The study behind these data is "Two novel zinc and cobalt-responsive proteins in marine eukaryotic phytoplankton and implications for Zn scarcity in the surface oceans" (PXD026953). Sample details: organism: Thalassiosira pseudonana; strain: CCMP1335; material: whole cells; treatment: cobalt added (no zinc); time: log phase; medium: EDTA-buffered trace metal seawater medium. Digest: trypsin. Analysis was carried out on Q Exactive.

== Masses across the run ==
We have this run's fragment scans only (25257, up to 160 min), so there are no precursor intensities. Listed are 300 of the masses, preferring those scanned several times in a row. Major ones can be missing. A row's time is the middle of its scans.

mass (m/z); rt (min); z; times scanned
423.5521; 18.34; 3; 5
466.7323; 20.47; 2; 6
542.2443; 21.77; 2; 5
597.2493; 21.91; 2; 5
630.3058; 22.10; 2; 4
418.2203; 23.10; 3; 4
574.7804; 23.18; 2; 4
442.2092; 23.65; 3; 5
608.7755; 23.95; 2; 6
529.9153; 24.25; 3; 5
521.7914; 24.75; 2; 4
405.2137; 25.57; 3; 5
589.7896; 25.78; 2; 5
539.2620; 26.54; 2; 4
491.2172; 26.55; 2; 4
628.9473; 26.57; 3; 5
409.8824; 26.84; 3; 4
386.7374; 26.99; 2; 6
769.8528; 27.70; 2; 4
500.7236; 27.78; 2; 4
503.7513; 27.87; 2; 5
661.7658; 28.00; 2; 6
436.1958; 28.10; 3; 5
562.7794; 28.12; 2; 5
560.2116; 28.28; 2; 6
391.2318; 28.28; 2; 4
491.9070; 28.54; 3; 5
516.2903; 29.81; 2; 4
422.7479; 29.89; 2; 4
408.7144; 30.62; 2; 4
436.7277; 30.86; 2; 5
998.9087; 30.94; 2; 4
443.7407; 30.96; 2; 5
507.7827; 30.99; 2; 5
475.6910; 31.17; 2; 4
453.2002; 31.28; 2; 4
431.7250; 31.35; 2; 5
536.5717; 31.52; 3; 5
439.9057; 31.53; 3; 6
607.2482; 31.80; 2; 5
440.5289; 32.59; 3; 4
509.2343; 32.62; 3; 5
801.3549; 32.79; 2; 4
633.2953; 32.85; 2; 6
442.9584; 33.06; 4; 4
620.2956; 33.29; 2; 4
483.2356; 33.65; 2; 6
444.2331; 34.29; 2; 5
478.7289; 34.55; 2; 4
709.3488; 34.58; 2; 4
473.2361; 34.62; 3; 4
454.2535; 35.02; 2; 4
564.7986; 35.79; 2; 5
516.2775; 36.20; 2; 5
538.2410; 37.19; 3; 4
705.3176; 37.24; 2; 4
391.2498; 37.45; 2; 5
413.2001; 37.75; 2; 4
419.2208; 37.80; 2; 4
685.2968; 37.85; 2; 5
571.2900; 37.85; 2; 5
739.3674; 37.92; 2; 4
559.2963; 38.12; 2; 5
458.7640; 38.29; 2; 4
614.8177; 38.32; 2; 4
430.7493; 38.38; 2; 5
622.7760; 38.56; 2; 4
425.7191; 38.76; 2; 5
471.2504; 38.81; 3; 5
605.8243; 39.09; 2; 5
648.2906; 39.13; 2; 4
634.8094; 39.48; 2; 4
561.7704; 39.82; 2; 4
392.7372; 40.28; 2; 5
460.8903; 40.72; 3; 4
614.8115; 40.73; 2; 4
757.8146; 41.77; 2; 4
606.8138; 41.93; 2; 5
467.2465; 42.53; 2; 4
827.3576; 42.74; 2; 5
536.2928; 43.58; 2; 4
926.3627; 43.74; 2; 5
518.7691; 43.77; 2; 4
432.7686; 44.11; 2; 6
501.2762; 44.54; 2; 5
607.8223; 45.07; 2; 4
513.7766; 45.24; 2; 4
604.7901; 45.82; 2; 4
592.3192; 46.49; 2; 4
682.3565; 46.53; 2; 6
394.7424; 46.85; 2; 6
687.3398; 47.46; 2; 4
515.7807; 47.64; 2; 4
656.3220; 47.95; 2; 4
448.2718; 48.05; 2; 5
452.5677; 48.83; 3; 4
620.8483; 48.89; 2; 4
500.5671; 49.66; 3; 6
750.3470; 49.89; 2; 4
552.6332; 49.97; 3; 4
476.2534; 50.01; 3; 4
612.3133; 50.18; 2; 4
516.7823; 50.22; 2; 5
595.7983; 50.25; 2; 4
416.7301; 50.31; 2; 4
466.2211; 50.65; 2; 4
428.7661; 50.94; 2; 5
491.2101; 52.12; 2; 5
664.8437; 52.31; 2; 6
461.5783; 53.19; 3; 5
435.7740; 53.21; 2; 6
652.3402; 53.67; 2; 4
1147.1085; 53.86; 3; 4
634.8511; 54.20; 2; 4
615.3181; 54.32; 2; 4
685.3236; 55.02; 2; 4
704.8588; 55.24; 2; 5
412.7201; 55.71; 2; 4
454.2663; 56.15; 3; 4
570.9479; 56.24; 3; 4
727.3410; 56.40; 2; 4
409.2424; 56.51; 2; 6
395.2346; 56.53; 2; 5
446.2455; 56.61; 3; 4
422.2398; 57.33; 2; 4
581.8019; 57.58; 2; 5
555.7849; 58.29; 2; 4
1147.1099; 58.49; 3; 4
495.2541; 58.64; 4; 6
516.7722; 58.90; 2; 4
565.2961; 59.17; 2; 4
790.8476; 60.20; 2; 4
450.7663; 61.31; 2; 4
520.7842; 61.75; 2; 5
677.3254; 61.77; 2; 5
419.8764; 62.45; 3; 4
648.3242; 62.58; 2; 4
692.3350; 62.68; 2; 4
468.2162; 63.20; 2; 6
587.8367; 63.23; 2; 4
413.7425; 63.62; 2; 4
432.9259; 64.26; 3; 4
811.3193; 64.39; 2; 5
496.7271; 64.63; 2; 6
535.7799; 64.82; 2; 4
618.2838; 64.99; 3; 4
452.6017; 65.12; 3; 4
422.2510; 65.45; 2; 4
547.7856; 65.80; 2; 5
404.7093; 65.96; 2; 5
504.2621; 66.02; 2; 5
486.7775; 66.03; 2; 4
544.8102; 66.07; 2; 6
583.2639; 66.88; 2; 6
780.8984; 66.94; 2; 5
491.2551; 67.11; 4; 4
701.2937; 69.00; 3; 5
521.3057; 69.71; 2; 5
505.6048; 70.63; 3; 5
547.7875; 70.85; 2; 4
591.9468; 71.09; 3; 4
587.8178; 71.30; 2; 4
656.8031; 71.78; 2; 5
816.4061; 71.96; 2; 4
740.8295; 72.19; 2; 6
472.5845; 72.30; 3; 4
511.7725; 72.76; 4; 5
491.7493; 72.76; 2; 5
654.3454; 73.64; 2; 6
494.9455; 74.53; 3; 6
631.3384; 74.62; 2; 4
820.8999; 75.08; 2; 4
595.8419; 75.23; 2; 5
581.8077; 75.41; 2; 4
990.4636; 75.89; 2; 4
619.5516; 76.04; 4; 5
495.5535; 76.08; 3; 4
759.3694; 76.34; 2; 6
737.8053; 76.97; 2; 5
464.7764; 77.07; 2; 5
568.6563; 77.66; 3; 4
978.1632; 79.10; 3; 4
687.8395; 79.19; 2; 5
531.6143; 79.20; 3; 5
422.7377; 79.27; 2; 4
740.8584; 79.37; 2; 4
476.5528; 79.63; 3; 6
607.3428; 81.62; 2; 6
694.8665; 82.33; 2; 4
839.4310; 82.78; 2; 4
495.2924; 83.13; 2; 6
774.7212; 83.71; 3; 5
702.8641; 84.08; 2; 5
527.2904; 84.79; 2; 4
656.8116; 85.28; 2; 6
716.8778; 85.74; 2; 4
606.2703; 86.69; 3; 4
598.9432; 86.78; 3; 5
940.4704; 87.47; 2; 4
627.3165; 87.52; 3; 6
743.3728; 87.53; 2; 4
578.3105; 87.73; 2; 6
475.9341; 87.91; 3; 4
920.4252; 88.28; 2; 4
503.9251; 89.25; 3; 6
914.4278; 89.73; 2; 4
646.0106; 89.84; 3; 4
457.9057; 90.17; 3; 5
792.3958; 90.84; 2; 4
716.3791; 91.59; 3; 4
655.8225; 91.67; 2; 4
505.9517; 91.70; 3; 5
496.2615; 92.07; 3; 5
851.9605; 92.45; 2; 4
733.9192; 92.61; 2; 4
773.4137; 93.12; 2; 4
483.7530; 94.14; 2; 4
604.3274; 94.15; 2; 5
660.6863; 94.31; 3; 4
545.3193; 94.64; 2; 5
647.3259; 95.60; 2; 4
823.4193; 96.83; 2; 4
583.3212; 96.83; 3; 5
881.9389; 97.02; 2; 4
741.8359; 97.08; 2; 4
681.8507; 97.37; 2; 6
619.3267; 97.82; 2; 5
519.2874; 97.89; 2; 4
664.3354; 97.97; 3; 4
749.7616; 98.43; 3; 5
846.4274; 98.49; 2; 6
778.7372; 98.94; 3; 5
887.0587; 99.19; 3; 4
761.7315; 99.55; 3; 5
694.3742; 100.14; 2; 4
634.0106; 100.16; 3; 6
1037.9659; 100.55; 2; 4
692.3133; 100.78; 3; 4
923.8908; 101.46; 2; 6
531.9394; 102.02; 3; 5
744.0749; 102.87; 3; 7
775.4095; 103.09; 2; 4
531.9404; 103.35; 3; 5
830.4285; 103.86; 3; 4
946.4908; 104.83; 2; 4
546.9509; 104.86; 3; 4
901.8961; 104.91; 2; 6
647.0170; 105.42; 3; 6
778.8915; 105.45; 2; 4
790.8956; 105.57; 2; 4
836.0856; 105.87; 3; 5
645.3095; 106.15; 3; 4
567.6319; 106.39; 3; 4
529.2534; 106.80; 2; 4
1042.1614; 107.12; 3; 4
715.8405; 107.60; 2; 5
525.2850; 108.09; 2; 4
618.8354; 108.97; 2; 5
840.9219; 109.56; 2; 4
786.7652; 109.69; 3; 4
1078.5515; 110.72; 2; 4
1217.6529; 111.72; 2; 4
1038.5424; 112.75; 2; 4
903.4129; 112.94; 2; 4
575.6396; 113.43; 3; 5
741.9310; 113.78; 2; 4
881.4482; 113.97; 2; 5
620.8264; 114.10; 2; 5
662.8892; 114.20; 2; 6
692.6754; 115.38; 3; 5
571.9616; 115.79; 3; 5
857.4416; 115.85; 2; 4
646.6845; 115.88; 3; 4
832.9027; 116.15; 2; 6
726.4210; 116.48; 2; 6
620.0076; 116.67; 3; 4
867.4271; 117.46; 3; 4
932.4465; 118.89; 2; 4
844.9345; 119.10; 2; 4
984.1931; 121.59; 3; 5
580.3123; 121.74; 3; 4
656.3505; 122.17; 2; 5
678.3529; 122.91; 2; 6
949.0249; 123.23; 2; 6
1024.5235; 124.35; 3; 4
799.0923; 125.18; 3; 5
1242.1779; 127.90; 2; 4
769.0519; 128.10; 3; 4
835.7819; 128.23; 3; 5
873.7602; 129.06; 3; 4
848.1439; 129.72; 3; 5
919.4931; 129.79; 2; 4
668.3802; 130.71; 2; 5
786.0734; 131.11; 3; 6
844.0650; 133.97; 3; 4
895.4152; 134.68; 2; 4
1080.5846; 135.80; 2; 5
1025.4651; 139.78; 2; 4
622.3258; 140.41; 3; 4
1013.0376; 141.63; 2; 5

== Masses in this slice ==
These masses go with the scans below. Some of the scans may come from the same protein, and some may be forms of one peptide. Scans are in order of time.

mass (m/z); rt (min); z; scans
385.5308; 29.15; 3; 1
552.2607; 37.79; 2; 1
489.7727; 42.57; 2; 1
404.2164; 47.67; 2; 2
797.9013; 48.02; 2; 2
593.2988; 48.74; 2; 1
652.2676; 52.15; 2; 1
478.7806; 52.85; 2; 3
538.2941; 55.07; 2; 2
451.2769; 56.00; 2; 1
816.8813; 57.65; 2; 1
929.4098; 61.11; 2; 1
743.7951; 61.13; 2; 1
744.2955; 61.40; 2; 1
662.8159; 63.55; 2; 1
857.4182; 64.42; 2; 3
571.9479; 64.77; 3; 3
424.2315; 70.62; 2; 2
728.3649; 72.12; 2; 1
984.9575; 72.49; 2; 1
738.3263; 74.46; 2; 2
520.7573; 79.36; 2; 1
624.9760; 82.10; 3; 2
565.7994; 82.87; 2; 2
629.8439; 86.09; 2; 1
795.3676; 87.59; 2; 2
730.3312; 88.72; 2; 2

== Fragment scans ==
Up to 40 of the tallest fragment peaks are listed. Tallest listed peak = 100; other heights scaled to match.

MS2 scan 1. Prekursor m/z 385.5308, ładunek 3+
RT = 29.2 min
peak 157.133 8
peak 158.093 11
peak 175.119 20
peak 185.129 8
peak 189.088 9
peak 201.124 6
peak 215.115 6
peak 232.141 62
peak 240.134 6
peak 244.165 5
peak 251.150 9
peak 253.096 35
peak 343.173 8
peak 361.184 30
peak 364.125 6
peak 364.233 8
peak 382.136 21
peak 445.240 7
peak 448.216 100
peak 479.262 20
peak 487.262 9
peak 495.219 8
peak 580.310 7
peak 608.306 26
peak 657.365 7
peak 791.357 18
Plausible peptides: {"LLHDEVSEGR": 0.99}
From: Coatomer subunit gamma (COPgamma, B5Y4T4, Phaeodactylum tricornutum)
Annotated peaks: {"158.093": "y1-NH3", "175.119": "y1", "215.115": "y2-NH3", "232.141": "y2", "240.134": "b4(2+)", "251.150": "int(LH)", "253.096": "int(HD)", "343.173": "y3-H2O", "361.184": "y3", "364.125": "int(HDE-H2O)", "364.233": "b3", "382.136": "int(HDE)", "448.216": "y4", "479.262": "b4", "495.219": "int(LHDE)", "580.310": "a5", "608.306": "b5", "791.357": "y7"}

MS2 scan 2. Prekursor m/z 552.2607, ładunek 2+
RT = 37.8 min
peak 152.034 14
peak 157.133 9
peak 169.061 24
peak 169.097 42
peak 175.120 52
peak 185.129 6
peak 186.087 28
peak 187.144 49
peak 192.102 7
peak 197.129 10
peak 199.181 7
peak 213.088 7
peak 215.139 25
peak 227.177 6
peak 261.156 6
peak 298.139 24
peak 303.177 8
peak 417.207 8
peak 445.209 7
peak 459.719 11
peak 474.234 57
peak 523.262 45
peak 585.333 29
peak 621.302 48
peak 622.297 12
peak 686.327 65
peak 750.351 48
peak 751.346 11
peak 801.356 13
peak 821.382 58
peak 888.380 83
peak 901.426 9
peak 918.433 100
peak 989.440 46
Plausible peptides: {"ITSDYGYGAR as its M+1 isotope": 0.99}
From: peptidylprolyl isomerase (THAPSDRAFT_41658, B8C7M8, Thalassiosira pseudonana)
Annotated peaks: {"175.120": "y1", "187.144": "a2", "197.129": "b2-H2O", "215.139": "b2", "303.177": "y3", "523.262": "y5", "686.327": "y6", "801.356": "y7", "888.380": "y8", "989.440": "y9"}

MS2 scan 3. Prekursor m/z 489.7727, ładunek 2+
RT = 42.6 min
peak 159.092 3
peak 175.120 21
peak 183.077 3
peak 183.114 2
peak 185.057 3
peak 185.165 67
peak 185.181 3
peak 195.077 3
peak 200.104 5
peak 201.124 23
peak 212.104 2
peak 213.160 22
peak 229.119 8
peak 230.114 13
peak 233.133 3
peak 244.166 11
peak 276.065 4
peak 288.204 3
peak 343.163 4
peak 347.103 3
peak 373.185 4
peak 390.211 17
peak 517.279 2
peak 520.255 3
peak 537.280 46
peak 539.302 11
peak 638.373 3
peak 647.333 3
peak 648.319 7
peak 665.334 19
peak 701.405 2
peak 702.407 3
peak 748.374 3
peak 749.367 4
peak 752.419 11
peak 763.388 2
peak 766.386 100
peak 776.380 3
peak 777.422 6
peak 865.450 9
Plausible peptides: {"LVTQFSQR": 0.99}
From: Coatomer subunit gamma (COP4, B8CB37, Thalassiosira pseudonana)
Annotated peaks: {"175.120": "y1", "183.114": "int(VT-H2O)", "185.165": "a2", "201.124": "int(VT)", "212.104": "int(TQ-H2O)", "213.160": "b2", "230.114": "int(TQ)", "373.185": "y3-NH3", "390.211": "y3", "520.255": "y4-NH3", "537.280": "y4", "647.333": "y5-H2O", "665.334": "y5", "748.374": "y6-H2O", "749.367": "y6-NH3", "766.386": "y6", "865.450": "y7"}

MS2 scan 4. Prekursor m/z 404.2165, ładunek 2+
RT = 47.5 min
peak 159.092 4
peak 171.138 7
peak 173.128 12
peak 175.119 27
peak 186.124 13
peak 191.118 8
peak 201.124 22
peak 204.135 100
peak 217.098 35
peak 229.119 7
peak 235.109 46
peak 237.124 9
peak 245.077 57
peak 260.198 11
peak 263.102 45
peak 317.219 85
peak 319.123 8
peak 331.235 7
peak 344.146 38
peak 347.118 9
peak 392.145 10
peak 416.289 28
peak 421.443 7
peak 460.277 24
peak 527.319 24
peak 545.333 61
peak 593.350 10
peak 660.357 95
Plausible peptides: {"FDEVLGK": 0.99}
From: Steroid 5-alpha reductase C-terminal domain-containing protein (THAPSDRAFT_17073, B8BUP0, Thalassiosira pseudonana)
Annotated peaks: {"186.124": "y2-H2O", "201.124": "int(EV-CO)", "204.135": "y2", "229.119": "int(EV)", "235.109": "a2", "245.077": "int(DE)", "263.102": "b2", "317.219": "y3", "344.146": "int(DEV)", "392.145": "b3", "416.289": "y4", "527.319": "y5-H2O", "545.333": "y5", "660.357": "y6"}

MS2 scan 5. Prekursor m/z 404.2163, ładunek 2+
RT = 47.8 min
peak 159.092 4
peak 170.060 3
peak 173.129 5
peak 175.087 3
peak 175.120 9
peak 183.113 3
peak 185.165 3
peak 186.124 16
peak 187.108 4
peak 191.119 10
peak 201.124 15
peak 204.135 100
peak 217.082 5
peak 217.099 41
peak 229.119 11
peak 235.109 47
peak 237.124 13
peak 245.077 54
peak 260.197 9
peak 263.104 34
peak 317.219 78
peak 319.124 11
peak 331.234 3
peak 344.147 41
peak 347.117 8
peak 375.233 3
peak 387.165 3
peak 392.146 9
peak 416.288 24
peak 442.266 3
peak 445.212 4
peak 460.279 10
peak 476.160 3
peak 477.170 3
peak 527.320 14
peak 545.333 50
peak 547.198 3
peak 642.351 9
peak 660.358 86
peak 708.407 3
The same precursor as scan 4 and at about the same time. Shared peaks include that scan's b2, b3, y2, y3, y4, y5 and y6.
Plausible peptides: {"FDEVLGK": 0.99}
From: Steroid 5-alpha reductase C-terminal domain-containing protein (THAPSDRAFT_17073, B8BUP0, Thalassiosira pseudonana)
Annotated peaks: {"186.124": "y2-H2O", "187.108": "y2-NH3", "201.124": "int(EV-CO)", "204.135": "y2", "217.082": "int(DE-CO)", "229.119": "int(EV)", "235.109": "a2", "245.077": "int(DE)", "263.104": "b2", "317.219": "y3", "344.147": "int(DEV)", "392.146": "b3", "416.288": "y4", "527.320": "y5-H2O", "545.333": "y5", "642.351": "y6-H2O", "660.358": "y6"}

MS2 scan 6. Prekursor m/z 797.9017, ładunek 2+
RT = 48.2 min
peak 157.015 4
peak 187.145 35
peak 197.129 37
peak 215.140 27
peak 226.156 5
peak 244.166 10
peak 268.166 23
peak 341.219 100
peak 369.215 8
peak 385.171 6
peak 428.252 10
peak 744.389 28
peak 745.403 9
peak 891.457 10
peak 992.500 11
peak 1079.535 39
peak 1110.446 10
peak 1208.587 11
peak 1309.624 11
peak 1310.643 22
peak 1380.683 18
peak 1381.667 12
Plausible peptides: {"ITATESTFSQTSPPK": 0.99}
From: PA domain-containing protein (THAPS_23616, B5YNU1, Thalassiosira pseudonana)
Annotated peaks: {"187.145": "a2", "197.129": "b2-H2O", "215.140": "b2", "226.156": "y2-H2O", "244.166": "y2", "268.166": "b3-H2O", "341.219": "y3", "369.215": "b4-H2O", "428.252": "y4", "744.389": "y7", "891.457": "y8", "992.500": "y9", "1079.535": "y10", "1208.587": "y11", "1309.624": "y12", "1380.683": "y13"}

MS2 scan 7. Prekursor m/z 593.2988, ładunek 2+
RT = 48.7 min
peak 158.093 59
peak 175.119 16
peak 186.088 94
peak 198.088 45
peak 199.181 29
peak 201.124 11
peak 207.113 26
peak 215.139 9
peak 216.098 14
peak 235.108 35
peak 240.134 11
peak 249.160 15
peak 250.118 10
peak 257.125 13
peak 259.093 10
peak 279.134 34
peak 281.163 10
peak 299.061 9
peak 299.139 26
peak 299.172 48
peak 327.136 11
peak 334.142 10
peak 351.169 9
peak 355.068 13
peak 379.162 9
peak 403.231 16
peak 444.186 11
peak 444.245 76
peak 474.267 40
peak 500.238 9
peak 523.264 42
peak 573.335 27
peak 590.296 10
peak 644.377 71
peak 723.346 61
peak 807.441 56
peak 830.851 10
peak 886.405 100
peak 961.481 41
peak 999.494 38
Plausible peptides: {"GSAYYAVANAAK": 0.99}
From: Uncharacterized protein (THAPSDRAFT_21058, B8BSB4, Thalassiosira pseudonana)
Annotated peaks: {"198.088": "b3-H2O", "201.124": "y2-NH3", "216.098": "b3", "257.125": "int(ANA)", "351.169": "a4", "379.162": "b4", "403.231": "y4", "474.267": "y5", "573.335": "y6", "644.377": "y7", "807.441": "y8"}

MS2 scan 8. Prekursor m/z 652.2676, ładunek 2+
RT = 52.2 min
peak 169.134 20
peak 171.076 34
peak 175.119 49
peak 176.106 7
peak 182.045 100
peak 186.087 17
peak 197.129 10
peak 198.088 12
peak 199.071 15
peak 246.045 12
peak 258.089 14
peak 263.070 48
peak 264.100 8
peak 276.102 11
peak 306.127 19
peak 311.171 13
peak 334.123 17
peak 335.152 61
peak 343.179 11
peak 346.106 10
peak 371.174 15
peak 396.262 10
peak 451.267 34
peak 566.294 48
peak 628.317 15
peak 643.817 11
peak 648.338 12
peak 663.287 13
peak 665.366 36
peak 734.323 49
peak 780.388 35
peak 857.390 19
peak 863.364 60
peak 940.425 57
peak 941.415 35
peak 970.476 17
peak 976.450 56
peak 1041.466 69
Plausible peptides: {"DM[Oxidation]TC[Carbamidomethyl]DVDLYR": 0.99}
From: Coatomer subunit gamma (COP4, B8CB37, Thalassiosira pseudonana)
Annotated peaks: {"175.119": "y1", "199.071": "b2-CH4SO", "263.070": "b2", "346.106": "b3-H2O", "451.267": "y3", "566.294": "y4", "648.338": "y5-NH3", "665.366": "y5", "780.388": "y6", "940.425": "y7", "1041.466": "y8"}
Looks chimeric with: QSIIEANVDC[Carbamidomethyl]R, 2+, precursor 652.82. Ions: y2 335.152, y5 663.287, y6 734.323, y7 863.364, y8 976.450

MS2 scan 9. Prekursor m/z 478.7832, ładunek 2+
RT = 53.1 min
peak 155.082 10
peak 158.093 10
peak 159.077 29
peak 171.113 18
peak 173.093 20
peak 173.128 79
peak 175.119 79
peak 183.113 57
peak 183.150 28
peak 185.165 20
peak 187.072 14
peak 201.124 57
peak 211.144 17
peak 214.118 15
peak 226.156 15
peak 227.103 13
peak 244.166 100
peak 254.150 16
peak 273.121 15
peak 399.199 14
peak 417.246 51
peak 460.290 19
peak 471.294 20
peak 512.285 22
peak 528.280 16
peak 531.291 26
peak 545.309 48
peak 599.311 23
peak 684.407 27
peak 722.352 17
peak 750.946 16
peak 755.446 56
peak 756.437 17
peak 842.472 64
Plausible peptides: {"LSANVNLPK as its M+1 isotope": 0.99}
From: PA domain-containing protein (THAPS_23616, B5YNU1, Thalassiosira pseudonana)
Annotated peaks: {"159.077": "int(SA)", "173.128": "a2", "183.113": "b2-H2O", "183.150": "int(LP-CO)", "201.124": "b2", "211.144": "int(LP)", "214.118": "int(NV)", "226.156": "y2-H2O", "244.166": "y2", "254.150": "b3-H2O", "273.121": "int(SAN)", "399.199": "int(ANVN)", "471.294": "y4", "599.311": "b6", "684.407": "y6", "755.446": "y7", "842.472": "y8"}

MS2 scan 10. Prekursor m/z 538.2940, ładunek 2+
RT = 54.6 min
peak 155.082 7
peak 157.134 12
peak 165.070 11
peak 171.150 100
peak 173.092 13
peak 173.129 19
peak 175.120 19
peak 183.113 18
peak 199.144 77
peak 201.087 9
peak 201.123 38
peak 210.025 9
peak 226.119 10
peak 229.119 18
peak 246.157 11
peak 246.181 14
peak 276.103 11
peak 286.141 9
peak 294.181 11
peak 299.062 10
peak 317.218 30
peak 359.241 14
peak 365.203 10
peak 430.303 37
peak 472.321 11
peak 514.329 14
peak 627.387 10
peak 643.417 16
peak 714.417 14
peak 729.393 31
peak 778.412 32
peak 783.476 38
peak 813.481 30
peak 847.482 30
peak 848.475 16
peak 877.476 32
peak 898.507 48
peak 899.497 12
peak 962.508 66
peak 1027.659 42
Plausible peptides: {"IDGM[Oxidation]NVLAVK": 0.99}
From: pyruvate dehydrogenase (acetyl-transferring) (PDHA1, B8BVN4, Thalassiosira pseudonana)
Annotated peaks: {"201.123": "a2", "229.119": "b2", "246.181": "y2", "286.141": "b3", "317.218": "y3", "430.303": "y4", "643.417": "y6", "783.476": "y8-CH4SO", "847.482": "y8", "898.507": "y9-CH4SO", "962.508": "y9"}

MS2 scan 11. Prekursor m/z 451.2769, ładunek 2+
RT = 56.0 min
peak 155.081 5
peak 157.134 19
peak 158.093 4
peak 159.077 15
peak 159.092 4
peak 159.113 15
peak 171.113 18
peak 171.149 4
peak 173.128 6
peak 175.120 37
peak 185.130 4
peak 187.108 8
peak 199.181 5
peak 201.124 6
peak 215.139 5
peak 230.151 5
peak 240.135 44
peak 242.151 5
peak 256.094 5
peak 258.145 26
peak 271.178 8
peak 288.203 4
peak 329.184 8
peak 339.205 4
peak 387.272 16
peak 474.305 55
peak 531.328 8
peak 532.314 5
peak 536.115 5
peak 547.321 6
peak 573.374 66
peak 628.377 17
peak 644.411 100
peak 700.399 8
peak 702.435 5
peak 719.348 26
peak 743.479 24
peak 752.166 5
Plausible peptides: {"ASVAVSVLR": 0.99}
From: Coatomer subunit gamma (COP4, B8CB37, Thalassiosira pseudonana)
Annotated peaks: {"158.093": "y1-NH3", "159.077": "b2", "159.113": "int(SV-CO)", "171.113": "int(VA)", "175.120": "y1", "187.108": "int(SV)", "230.151": "a3", "240.135": "b3-H2O", "258.145": "b3", "271.178": "y2-NH3", "288.203": "y2", "329.184": "b4", "387.272": "y3", "474.305": "y4", "573.374": "y5", "644.411": "y6", "743.479": "y7"}

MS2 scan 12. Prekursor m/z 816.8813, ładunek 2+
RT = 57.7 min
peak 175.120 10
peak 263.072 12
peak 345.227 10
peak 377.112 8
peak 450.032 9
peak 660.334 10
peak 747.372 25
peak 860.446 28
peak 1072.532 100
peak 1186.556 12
Plausible peptides: {"ALM[Oxidation]DNPDLSAEDVAR": 0.99}
From: HslU--HslV peptidase (THAPSDRAFT_1095, B8BPY8, Thalassiosira pseudonana)
Annotated peaks: {"175.120": "y1", "263.072": "int(M[Oxidation]D)", "345.227": "y3", "377.112": "int(M[Oxidation]DN)", "660.334": "y6", "747.372": "y7", "860.446": "y8", "1072.532": "y10", "1186.556": "y11"}

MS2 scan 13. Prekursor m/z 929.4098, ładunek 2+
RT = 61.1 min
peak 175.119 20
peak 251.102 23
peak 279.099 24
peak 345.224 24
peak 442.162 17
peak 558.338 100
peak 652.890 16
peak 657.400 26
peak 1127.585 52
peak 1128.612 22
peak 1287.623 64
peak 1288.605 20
Plausible peptides: {"YDYEC[Carbamidomethyl]GNNNAVGGVGLR": 0.99}
From: PA domain-containing protein (THAPS_23616, B5YNU1, Thalassiosira pseudonana)
Annotated peaks: {"175.119": "y1", "251.102": "a2", "279.099": "b2", "345.224": "y3", "442.162": "b3", "558.338": "y6", "657.400": "y7", "1127.585": "y12", "1287.623": "y13"}

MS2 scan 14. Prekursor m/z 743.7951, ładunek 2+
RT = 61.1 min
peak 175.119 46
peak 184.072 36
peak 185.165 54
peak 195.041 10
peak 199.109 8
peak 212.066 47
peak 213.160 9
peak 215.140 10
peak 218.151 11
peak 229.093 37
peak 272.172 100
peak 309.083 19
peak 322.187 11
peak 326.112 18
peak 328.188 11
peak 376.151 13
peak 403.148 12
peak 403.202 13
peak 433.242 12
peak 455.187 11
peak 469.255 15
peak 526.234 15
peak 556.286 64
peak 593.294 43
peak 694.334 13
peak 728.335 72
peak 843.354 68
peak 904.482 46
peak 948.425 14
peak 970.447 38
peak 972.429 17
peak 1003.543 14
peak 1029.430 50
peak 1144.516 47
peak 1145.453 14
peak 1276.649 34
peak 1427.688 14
Plausible peptides: {"NNNDGEDGDSFFR": 0.99}
From: PA domain-containing protein (THAPS_23616, B5YNU1, Thalassiosira pseudonana)
Annotated peaks: {"175.119": "y1", "212.066": "b2-NH3", "229.093": "b2", "322.187": "y2", "326.112": "b3-NH3", "469.255": "y3", "556.286": "y4", "728.335": "y6", "843.354": "y7", "1029.430": "y9"}

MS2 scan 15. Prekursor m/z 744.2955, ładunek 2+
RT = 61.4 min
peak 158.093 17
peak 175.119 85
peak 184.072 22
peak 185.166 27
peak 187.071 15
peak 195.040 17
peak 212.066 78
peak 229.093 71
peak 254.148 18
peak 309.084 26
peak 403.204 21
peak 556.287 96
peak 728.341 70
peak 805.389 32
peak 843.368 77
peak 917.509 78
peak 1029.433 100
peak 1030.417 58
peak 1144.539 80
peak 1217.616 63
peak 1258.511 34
Plausible peptides: {"NNNDGEDGDSFFR as its M+1 isotope": 0.99}
From: PA domain-containing protein (THAPS_23616, B5YNU1, Thalassiosira pseudonana)
Annotated peaks: {"158.093": "y1-NH3", "175.119": "y1", "187.071": "int(GE)", "212.066": "b2-NH3", "229.093": "b2", "556.287": "y4", "728.341": "y6", "843.368": "y7", "1029.433": "y9", "1258.511": "y11"}

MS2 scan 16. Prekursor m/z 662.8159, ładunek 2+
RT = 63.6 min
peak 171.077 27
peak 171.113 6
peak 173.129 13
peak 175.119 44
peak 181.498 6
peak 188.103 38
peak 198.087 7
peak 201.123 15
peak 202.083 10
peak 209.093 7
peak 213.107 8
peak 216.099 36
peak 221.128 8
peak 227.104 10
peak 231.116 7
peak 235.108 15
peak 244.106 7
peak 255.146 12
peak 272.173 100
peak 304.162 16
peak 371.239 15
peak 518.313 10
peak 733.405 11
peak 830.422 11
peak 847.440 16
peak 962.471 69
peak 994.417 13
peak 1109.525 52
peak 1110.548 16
Plausible peptides: {"NTFDNSQFVPR": 0.99}
From: ER membrane protein complex subunit 1 (THAPSDRAFT_24233, B8C9T9, Thalassiosira pseudonana)
Annotated peaks: {"175.119": "y1", "188.103": "a2", "198.087": "b2-H2O", "202.083": "int(NS)", "216.099": "b2", "255.146": "y2-NH3", "272.173": "y2", "371.239": "y3", "518.313": "y4", "733.405": "y6", "830.422": "y7-NH3", "847.440": "y7", "962.471": "y8", "1109.525": "y9"}

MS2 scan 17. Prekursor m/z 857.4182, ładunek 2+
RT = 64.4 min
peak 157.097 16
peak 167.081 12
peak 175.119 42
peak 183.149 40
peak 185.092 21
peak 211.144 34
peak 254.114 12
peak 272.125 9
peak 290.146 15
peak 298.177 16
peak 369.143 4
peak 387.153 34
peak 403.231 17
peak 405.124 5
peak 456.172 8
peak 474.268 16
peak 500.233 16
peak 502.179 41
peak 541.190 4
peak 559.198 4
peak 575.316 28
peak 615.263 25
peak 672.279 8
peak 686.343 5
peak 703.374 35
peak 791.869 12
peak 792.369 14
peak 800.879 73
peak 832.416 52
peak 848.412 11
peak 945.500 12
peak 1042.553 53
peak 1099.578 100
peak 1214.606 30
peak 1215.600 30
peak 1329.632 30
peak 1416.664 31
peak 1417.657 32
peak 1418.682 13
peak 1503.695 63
Plausible peptides: {"LPSSDDGPIEQTALDR": 0.99}
From: Chromate transporter (THAPSDRAFT_262849, B8C5S5, Thalassiosira pseudonana)
Annotated peaks: {"157.097": "int(PS-CO)", "167.081": "int(PS-H2O)", "175.119": "y1", "183.149": "a2", "185.092": "int(PS)", "211.144": "b2", "254.114": "int(PSS-H2O)", "272.125": "int(PSS)", "290.146": "y2", "298.177": "b3", "387.153": "int(PSSD)", "403.231": "y3", "405.124": "int(SSDD)", "474.268": "y4", "500.233": "b5", "502.179": "int(PSSDD)", "559.198": "int(PSSDDG)", "575.316": "y5", "615.263": "b6", "672.279": "b7", "686.343": "y6-NH3", "703.374": "y6", "791.869": "y15-H2O(2+)", "792.369": "y15-NH3(2+)", "800.879": "y15(2+)", "832.416": "y7", "848.412": "parent-H2O(2+)", "945.500": "y8", "1042.553": "y9", "1099.578": "y10", "1214.606": "y11", "1215.600": "y11 isotope", "1329.632": "y12", "1416.664": "y13", "1417.657": "y13 isotope", "1503.695": "y14"}

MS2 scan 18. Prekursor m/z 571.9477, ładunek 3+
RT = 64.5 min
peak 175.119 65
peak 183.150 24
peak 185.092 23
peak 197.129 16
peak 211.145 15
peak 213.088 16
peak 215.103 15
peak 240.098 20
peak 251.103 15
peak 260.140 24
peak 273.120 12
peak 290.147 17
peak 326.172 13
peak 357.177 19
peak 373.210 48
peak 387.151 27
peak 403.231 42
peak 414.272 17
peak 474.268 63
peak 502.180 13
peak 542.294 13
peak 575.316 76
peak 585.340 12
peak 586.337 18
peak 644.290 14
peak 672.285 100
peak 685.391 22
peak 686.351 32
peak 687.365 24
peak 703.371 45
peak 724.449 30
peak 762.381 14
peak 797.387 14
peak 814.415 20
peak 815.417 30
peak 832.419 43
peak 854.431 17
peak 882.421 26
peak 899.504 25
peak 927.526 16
The same neutral mass as scan 17, in a different charge state and at about the same time. Recurring here: that scan's b7, y1, y2, y3, y4, y5, y6 and y7.
Plausible peptides: {"LPSSDDGPIEQTALDR": 0.99}
From: Chromate transporter (THAPSDRAFT_262849, B8C5S5, Thalassiosira pseudonana)
Annotated peaks: {"175.119": "y1", "183.150": "a2", "185.092": "int(PS)", "211.145": "b2", "273.120": "y2-NH3", "290.147": "y2", "387.151": "int(PSSD)", "403.231": "y3", "474.268": "y4", "502.180": "int(PSSDD)", "575.316": "y5", "644.290": "a7", "672.285": "b7", "686.351": "y6-NH3", "703.371": "y6", "814.415": "y7-H2O", "832.419": "y7", "854.431": "a9", "882.421": "b9"}

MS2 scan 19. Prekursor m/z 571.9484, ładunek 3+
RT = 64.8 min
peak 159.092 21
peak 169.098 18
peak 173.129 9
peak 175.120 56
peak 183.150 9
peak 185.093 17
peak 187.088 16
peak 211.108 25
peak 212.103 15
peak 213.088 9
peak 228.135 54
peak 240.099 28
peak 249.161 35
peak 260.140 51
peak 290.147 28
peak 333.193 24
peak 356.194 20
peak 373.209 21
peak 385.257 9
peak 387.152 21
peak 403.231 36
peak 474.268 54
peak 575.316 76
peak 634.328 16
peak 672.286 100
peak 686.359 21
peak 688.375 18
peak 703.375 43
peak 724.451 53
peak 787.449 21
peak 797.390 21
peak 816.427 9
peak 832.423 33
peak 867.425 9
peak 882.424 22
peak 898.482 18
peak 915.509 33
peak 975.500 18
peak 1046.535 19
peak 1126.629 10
Same neutral mass as scan 17, at another charge and at about the same time. Shared peaks include scan 17's b7, y1, y2, y3, y4, y5, y6 and y7.
Plausible peptides: {"LPSSDDGPIEQTALDR": 0.99}
From: Chromate transporter (THAPSDRAFT_262849, B8C5S5, Thalassiosira pseudonana)
Annotated peaks: {"175.120": "y1", "183.150": "a2", "185.093": "int(PS)", "290.147": "y2", "387.152": "int(PSSD)", "403.231": "y3", "474.268": "y4", "575.316": "y5", "672.286": "b7", "703.375": "y6", "832.423": "y7", "882.424": "b9"}

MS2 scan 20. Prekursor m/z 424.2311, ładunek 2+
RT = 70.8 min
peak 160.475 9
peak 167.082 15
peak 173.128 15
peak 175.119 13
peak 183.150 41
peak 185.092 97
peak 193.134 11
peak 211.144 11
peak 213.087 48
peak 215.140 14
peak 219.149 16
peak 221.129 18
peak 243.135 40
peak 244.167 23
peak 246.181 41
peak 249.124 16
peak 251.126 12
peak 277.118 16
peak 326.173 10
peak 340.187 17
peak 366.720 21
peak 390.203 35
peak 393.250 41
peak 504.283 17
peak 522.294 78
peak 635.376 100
Plausible peptides: {"DPLEFVK": 0.50, "DPIEFVK": 0.50}
The I/L forms fit the peaks equally well.
From: pyruvate dehydrogenase (acetyl-transferring) (PDHA1, B8BVN4, Thalassiosira pseudonana)
Annotated peaks (first sequence): {"183.150": "int(PL-CO)", "185.092": "a2", "211.144": "int(PL)", "213.087": "b2", "215.140": "int(LE-CO)", "243.135": "int(LE)", "246.181": "y2", "249.124": "int(EF-CO)", "277.118": "int(EF)", "326.173": "b3", "340.187": "int(PLE)", "366.720": "y6(2+)", "390.203": "int(LEF)", "393.250": "y3", "504.283": "y4-H2O", "522.294": "y4", "635.376": "y5"}

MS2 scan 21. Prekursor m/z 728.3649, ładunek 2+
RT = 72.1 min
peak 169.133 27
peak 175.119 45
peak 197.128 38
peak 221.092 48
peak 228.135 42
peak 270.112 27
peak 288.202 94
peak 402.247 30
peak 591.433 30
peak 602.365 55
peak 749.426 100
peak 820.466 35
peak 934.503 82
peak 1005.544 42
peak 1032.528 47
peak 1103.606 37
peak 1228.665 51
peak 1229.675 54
Plausible peptides: {"YGETANAFTVINR": 0.99}
From: Coatomer subunit gamma (COP4, B8CB37, Thalassiosira pseudonana)
Annotated peaks: {"175.119": "y1", "221.092": "b2", "228.135": "int(IN)", "402.247": "y3", "602.365": "y5", "749.426": "y6", "820.466": "y7", "934.503": "y8", "1005.544": "y9"}

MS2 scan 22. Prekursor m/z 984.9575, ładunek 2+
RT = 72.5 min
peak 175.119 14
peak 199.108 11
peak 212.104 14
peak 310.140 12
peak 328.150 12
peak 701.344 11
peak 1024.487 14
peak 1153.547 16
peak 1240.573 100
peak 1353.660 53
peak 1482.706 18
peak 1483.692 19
Plausible peptides: {"SSNPTELSEEETEYVVR": 0.90}
From: Coatomer subunit gamma (COP4, B8CB37, Thalassiosira pseudonana)
Annotated peaks: {"175.119": "y1", "199.108": "int(PT)", "212.104": "int(NP)", "310.140": "int(PTE-H2O)", "328.150": "int(PTE)", "1024.487": "y8", "1153.547": "y9", "1240.573": "y10", "1353.660": "y11", "1482.706": "y12"}

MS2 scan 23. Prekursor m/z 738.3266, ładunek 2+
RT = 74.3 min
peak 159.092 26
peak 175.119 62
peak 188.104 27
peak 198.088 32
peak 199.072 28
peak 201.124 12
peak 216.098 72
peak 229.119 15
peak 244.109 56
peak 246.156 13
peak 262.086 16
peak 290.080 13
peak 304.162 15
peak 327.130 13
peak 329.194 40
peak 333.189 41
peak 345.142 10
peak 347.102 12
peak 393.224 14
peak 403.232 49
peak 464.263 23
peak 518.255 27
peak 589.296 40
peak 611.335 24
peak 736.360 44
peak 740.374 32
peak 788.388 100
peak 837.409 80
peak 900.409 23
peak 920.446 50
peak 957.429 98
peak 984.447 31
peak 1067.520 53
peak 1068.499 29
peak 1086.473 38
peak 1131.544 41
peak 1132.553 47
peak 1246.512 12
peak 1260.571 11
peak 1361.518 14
Plausible peptides: {"NTEFM[Oxidation]TFADVER": 0.99}
From: dihydrolipoyllysine-residue succinyltransferase (THAPSDRAFT_36971, B8CAK5, Thalassiosira pseudonana)
Annotated peaks: {"175.119": "y1", "188.104": "a2", "198.088": "b2-H2O", "199.072": "b2-NH3", "216.098": "b2", "304.162": "y2", "327.130": "b3-H2O", "345.142": "b3", "403.232": "y3", "518.255": "y4", "589.296": "y5", "736.360": "y6", "837.409": "y7", "920.446": "y8-CH4SO", "984.447": "y8", "1067.520": "y9-CH4SO", "1260.571": "y10"}

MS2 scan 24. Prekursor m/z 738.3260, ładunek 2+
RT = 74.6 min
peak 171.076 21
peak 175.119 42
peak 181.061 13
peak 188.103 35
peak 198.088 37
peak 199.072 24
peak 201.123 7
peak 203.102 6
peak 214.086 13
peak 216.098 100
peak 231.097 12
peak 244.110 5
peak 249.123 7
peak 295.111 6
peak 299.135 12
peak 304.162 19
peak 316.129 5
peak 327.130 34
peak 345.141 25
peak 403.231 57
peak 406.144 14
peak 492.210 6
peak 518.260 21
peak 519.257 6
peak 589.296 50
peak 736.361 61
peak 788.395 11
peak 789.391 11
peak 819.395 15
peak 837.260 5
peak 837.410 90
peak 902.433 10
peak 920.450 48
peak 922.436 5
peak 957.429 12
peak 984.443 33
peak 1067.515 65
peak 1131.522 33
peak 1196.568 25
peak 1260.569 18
Same precursor as scan 23 and at about the same time. The peaks in common include that scan's y2, y3, y4, y5, y6, y7, y8 and y10.
Plausible peptides: {"NTEFM[Oxidation]TFADVER": 0.99}
From: dihydrolipoyllysine-residue succinyltransferase (THAPSDRAFT_36971, B8CAK5, Thalassiosira pseudonana)
Annotated peaks: {"175.119": "y1", "188.103": "a2", "198.088": "b2-H2O", "199.072": "b2-NH3", "203.102": "int(TE-CO)", "216.098": "b2", "231.097": "int(TE)", "249.123": "int(TF)", "295.111": "int(FM[Oxidation])", "304.162": "y2", "327.130": "b3-H2O", "345.141": "b3", "403.231": "y3", "492.210": "b4", "518.260": "y4", "589.296": "y5", "736.361": "y6", "819.395": "y7-H2O", "837.410": "y7", "920.450": "y8-CH4SO", "984.443": "y8", "1067.515": "y9-CH4SO", "1131.522": "y9", "1196.568": "y10-CH4SO", "1260.569": "y10"}

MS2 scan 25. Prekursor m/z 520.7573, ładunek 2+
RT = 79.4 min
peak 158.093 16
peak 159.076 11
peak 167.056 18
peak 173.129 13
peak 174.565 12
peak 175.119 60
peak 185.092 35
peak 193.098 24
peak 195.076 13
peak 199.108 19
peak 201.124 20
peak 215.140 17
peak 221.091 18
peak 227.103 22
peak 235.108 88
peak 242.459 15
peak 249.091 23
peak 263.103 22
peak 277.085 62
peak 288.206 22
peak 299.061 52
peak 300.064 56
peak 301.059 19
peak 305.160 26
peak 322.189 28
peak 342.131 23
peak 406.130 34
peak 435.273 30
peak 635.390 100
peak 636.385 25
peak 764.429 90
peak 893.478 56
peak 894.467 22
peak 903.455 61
Plausible peptides: {"M[Oxidation]EELSLFR": 0.99}
From: Cell division cycle protein 48 (THAPSDRAFT_267952, B8BPW0, Thalassiosira pseudonana)
Annotated peaks: {"158.093": "y1-NH3", "173.129": "int(LS-CO)", "175.119": "y1", "201.124": "int(LS)", "249.091": "a2", "277.085": "b2", "305.160": "y2-NH3", "322.189": "y2", "342.131": "b3-CH4SO", "406.130": "b3", "435.273": "y3", "635.390": "y5", "764.429": "y6", "893.478": "y7"}

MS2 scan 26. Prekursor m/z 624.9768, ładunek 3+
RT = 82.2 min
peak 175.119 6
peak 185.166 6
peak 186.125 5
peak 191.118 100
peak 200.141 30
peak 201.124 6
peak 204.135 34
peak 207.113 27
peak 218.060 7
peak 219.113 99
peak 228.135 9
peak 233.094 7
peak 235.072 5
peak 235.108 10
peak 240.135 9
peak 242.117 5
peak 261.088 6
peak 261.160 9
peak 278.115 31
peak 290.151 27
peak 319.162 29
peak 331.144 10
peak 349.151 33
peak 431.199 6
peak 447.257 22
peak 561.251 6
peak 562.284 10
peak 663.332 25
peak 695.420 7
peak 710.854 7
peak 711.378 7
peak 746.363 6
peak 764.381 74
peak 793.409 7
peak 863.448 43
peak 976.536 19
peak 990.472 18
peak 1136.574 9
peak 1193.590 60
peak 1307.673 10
Plausible peptides: {"FAAYNIGC[Carbamidomethyl]LVTTDKDGK": 0.99}
From: CBS domain-containing protein (THAPSDRAFT_268840, B8C203, Thalassiosira pseudonana)
Annotated peaks: {"186.125": "y2-H2O", "191.118": "a2", "200.141": "int(NI-CO)", "201.124": "int(VT)", "204.135": "y2", "207.113": "int(AY-CO)", "218.060": "int(GC[Carbamidomethyl])", "219.113": "b2", "228.135": "int(NI)", "235.108": "int(AY)", "278.115": "int(YN)", "290.151": "b3", "319.162": "y3", "331.144": "int(IGC[Carbamidomethyl])", "349.151": "int(AYN)", "447.257": "y4", "562.284": "y5", "663.332": "y6", "710.854": "y13(2+)", "746.363": "y7-H2O", "764.381": "y7", "863.448": "y8", "976.536": "y9", "1136.574": "y10", "1193.590": "y11"}

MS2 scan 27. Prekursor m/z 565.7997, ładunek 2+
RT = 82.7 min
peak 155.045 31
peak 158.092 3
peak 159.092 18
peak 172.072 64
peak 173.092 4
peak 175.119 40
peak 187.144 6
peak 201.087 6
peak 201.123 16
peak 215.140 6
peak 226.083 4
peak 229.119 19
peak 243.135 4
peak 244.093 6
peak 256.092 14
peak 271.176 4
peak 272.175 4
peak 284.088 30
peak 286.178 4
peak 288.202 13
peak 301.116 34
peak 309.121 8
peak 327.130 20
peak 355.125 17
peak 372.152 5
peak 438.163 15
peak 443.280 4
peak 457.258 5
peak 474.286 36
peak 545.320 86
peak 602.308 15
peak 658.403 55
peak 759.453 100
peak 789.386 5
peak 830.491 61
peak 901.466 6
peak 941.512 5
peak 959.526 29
Plausible peptides: {"GNEATIAWLR": 0.99}
From: Rhamnosyl O-methyltransferase (THAPSDRAFT_10219, B8CDK8, Thalassiosira pseudonana)
Annotated peaks: {"155.045": "b2-NH3", "158.092": "y1-NH3", "159.092": "imm. W", "172.072": "b2", "173.092": "int(AT)", "175.119": "y1", "187.144": "int(TI-CO)", "201.087": "int(EA)", "215.140": "int(TI)", "226.083": "int(NE-H2O)", "244.093": "int(NE)", "271.176": "y2-NH3", "284.088": "b3-NH3", "286.178": "int(ATI)", "288.202": "y2", "301.116": "b3", "355.125": "b4-NH3", "372.152": "b4", "457.258": "y3-NH3", "474.286": "y3", "545.320": "y4", "658.403": "y5", "759.453": "y6", "830.491": "y7", "941.512": "y8-H2O", "959.526": "y8"}

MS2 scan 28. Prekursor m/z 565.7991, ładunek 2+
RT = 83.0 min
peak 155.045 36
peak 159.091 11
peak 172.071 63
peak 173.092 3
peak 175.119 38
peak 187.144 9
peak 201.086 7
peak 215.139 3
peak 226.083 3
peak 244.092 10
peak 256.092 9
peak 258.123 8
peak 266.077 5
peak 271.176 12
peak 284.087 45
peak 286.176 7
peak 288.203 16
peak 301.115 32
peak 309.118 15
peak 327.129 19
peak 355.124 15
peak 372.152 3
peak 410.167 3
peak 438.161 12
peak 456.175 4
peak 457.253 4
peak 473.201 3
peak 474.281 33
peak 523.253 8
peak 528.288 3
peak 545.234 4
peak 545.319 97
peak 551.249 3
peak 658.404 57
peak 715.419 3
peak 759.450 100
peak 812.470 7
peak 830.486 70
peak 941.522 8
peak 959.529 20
Same precursor as scan 27 and at about the same time. Recurring here: scan 27's y1, y2, y3, y4, y5, y6, y7 and y8.
Plausible peptides: {"GNEATIAWLR": 0.99}
From: Rhamnosyl O-methyltransferase (THAPSDRAFT_10219, B8CDK8, Thalassiosira pseudonana)
Annotated peaks: {"155.045": "b2-NH3", "159.091": "imm. W", "172.071": "b2", "173.092": "int(AT)", "175.119": "y1", "187.144": "int(TI-CO)", "201.086": "int(EA)", "215.139": "int(TI)", "226.083": "int(NE-H2O)", "244.092": "int(NE)", "258.123": "int(AW)", "271.176": "y2-NH3", "284.087": "b3-NH3", "286.176": "int(ATI)", "288.203": "y2", "301.115": "b3", "355.124": "b4-NH3", "372.152": "b4", "456.175": "b5-NH3", "457.253": "y3-NH3", "473.201": "b5", "474.281": "y3", "528.288": "y4-NH3", "545.319": "y4", "658.404": "y5", "759.450": "y6", "812.470": "y7-H2O", "830.486": "y7", "941.522": "y8-H2O", "959.529": "y8"}

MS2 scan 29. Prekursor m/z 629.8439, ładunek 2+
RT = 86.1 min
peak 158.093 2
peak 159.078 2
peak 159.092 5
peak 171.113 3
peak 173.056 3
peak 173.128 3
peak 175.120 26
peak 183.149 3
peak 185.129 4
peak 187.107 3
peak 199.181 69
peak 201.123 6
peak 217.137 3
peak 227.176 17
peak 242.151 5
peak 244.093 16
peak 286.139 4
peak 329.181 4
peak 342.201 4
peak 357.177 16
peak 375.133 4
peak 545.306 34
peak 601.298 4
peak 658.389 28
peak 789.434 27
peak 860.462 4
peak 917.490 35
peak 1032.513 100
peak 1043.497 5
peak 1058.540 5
Plausible peptides: {"IIDGAMLGAIER": 0.99}
From: Coatomer subunit gamma (COP4, B8CB37, Thalassiosira pseudonana)
Annotated peaks: {"158.093": "y1-NH3", "171.113": "int(LG)", "173.056": "int(DG)", "175.120": "y1", "185.129": "int(AI)", "199.181": "a2", "227.176": "b2", "242.151": "int(LGA)", "244.093": "int(DGA)", "286.139": "int(IDG)", "342.201": "b3", "357.177": "int(IDGA)", "375.133": "int(DGAM)", "545.306": "y5", "601.298": "b6", "658.389": "y6", "789.434": "y7", "860.462": "y8", "917.490": "y9", "1032.513": "y10"}

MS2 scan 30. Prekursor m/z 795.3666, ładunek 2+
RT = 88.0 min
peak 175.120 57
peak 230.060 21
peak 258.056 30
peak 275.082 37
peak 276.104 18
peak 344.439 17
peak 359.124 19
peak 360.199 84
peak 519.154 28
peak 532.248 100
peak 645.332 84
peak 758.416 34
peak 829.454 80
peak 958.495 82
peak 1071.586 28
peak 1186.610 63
Plausible peptides: {"C[Carbamidomethyl]NEDLEALIGDANR": 0.99}
From: Coatomer subunit gamma (COP4, B8CB37, Thalassiosira pseudonana)
Annotated peaks: {"175.120": "y1", "258.056": "b2-NH3", "275.082": "b2", "360.199": "y3", "519.154": "b4", "532.248": "y5", "645.332": "y6", "758.416": "y7", "829.454": "y8", "958.495": "y9", "1071.586": "y10", "1186.610": "y11"}

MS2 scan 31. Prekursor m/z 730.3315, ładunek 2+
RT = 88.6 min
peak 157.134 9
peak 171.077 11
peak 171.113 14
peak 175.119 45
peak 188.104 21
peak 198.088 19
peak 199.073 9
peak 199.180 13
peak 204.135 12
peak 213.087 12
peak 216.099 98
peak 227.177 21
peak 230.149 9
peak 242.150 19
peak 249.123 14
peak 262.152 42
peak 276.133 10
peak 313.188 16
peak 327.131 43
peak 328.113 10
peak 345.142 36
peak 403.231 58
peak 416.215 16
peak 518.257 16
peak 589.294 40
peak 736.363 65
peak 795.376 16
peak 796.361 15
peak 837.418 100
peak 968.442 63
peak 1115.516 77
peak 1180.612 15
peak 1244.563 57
Against scan 24, this peptide measures about 15.99 Da lighter. Shared peaks include scan 24's b2, b3, y1, y3, y4, y5, y6 and y7. Shifted by that mass: that scan's y8 to 968.442, y9 to 1115.516, y10 to 1244.563.
Plausible peptides: {"NTEFMTFADVER": 0.99}
From: dihydrolipoyllysine-residue succinyltransferase (THAPSDRAFT_36971, B8CAK5, Thalassiosira pseudonana)
Annotated peaks: {"175.119": "y1", "188.104": "a2", "198.088": "b2-H2O", "199.073": "b2-NH3", "216.099": "b2", "249.123": "int(TF)", "327.131": "b3-H2O", "328.113": "b3-NH3", "345.142": "b3", "403.231": "y3", "518.257": "y4", "589.294": "y5", "736.363": "y6", "837.418": "y7", "968.442": "y8", "1115.516": "y9", "1244.563": "y10"}

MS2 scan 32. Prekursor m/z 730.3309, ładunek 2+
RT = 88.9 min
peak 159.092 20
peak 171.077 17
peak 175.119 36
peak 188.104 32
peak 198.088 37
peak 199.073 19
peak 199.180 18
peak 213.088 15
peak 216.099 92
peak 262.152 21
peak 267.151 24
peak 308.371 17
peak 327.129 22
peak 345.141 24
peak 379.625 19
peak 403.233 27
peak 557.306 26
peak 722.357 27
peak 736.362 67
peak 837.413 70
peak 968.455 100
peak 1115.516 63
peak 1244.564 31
Same precursor as scan 31 and at about the same time. Recurring here: that scan's b3, y1, y3, y6, y7, y8, y9 and y10.
Plausible peptides: {"NTEFMTFADVER": 0.99}
From: dihydrolipoyllysine-residue succinyltransferase (THAPSDRAFT_36971, B8CAK5, Thalassiosira pseudonana)
Annotated peaks: {"175.119": "y1", "188.104": "a2", "198.088": "b2-H2O", "199.073": "b2-NH3", "216.099": "b2", "327.129": "b3-H2O", "345.141": "b3", "403.233": "y3", "736.362": "y6", "837.413": "y7", "968.455": "y8", "1115.516": "y9", "1244.564": "y10"}

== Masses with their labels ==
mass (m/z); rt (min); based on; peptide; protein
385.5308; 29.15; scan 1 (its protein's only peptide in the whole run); LLHDEVSEGR; COPgamma (rests on one peptide)
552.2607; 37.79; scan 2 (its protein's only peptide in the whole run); ITSDYGYGAR as its M+1 isotope; peptidylprolyl isomerase (B8C7M8) (rests on one peptide)
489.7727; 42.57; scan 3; LVTQFSQR; COP4
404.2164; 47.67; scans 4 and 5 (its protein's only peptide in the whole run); FDEVLGK; Steroid 5-alpha reductase C-terminal domain-containing protein (B8BUP0) (rests on one peptide)
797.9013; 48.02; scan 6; ITATESTFSQTSPPK; PA domain-containing protein (B5YNU1)
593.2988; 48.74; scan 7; GSAYYAVANAAK; Uncharacterized protein (B8BSB4)
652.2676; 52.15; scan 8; DM[Oxidation]TC[Carbamidomethyl]DVDLYR; COP4
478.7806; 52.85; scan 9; LSANVNLPK as its M+1 isotope; PA domain-containing protein (B5YNU1)
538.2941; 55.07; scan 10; IDGM[Oxidation]NVLAVK; PDHA1
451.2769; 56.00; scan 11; ASVAVSVLR; COP4
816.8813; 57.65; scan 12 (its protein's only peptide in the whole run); ALM[Oxidation]DNPDLSAEDVAR; HslU--HslV peptidase (B8BPY8) (rests on one peptide)
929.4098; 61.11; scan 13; YDYEC[Carbamidomethyl]GNNNAVGGVGLR; PA domain-containing protein (B5YNU1)
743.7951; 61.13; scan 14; NNNDGEDGDSFFR; PA domain-containing protein (B5YNU1)
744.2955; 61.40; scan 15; NNNDGEDGDSFFR as its M+1 isotope; PA domain-containing protein (B5YNU1)
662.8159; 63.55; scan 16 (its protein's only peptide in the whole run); NTFDNSQFVPR; ER membrane protein complex subunit 1 (B8C9T9) (rests on one peptide)
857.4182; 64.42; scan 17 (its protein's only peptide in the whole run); LPSSDDGPIEQTALDR; Chromate transporter (B8C5S5) (rests on one peptide)
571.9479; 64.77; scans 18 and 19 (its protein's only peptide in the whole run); LPSSDDGPIEQTALDR; Chromate transporter (B8C5S5) (rests on one peptide)
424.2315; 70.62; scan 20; DPLEFVK (I or L uncertain); PDHA1
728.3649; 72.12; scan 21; YGETANAFTVINR; COP4
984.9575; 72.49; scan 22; SSNPTELSEEETEYVVR; COP4
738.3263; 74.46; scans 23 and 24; NTEFM[Oxidation]TFADVER; dihydrolipoyllysine-residue succinyltransferase (B8CAK5)
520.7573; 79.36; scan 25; M[Oxidation]EELSLFR; Cell division cycle protein 48 (B8BPW0)
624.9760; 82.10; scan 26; FAAYNIGC[Carbamidomethyl]LVTTDKDGK; CBS domain-containing protein (B8C203)
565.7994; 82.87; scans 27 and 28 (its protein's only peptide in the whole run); GNEATIAWLR; Rhamnosyl O-methyltransferase (B8CDK8) (rests on one peptide)
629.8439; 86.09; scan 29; IIDGAMLGAIER; COP4
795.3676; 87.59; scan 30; C[Carbamidomethyl]NEDLEALIGDANR; COP4
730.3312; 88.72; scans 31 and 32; NTEFMTFADVER; dihydrolipoyllysine-residue succinyltransferase (B8CAK5)

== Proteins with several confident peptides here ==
- Scans 3, 8, 11, 21, 22, 29 and 30: 7 peptides of Coatomer subunit gamma (COP4, B8CB37, Thalassiosira pseudonana). These scans cover residues 141-150, 160-171, 246-253, 359-372, 562-570, 662-678 and 730-742 of its 908 residues.
- Scans 6, 9, 13, 14 and 15: 4 peptides of PA domain-containing protein (THAPS_23616, B5YNU1, Thalassiosira pseudonana). These scans cover residues 47-61, 193-209, 252-264 and 605-613 of its 926 residues.
- Scans 10 and 20: 2 peptides of pyruvate dehydrogenase (acetyl-transferring) (PDHA1, B8BVN4, Thalassiosira pseudonana). These scans cover residues 233-242 and 294-300 of its 375 residues.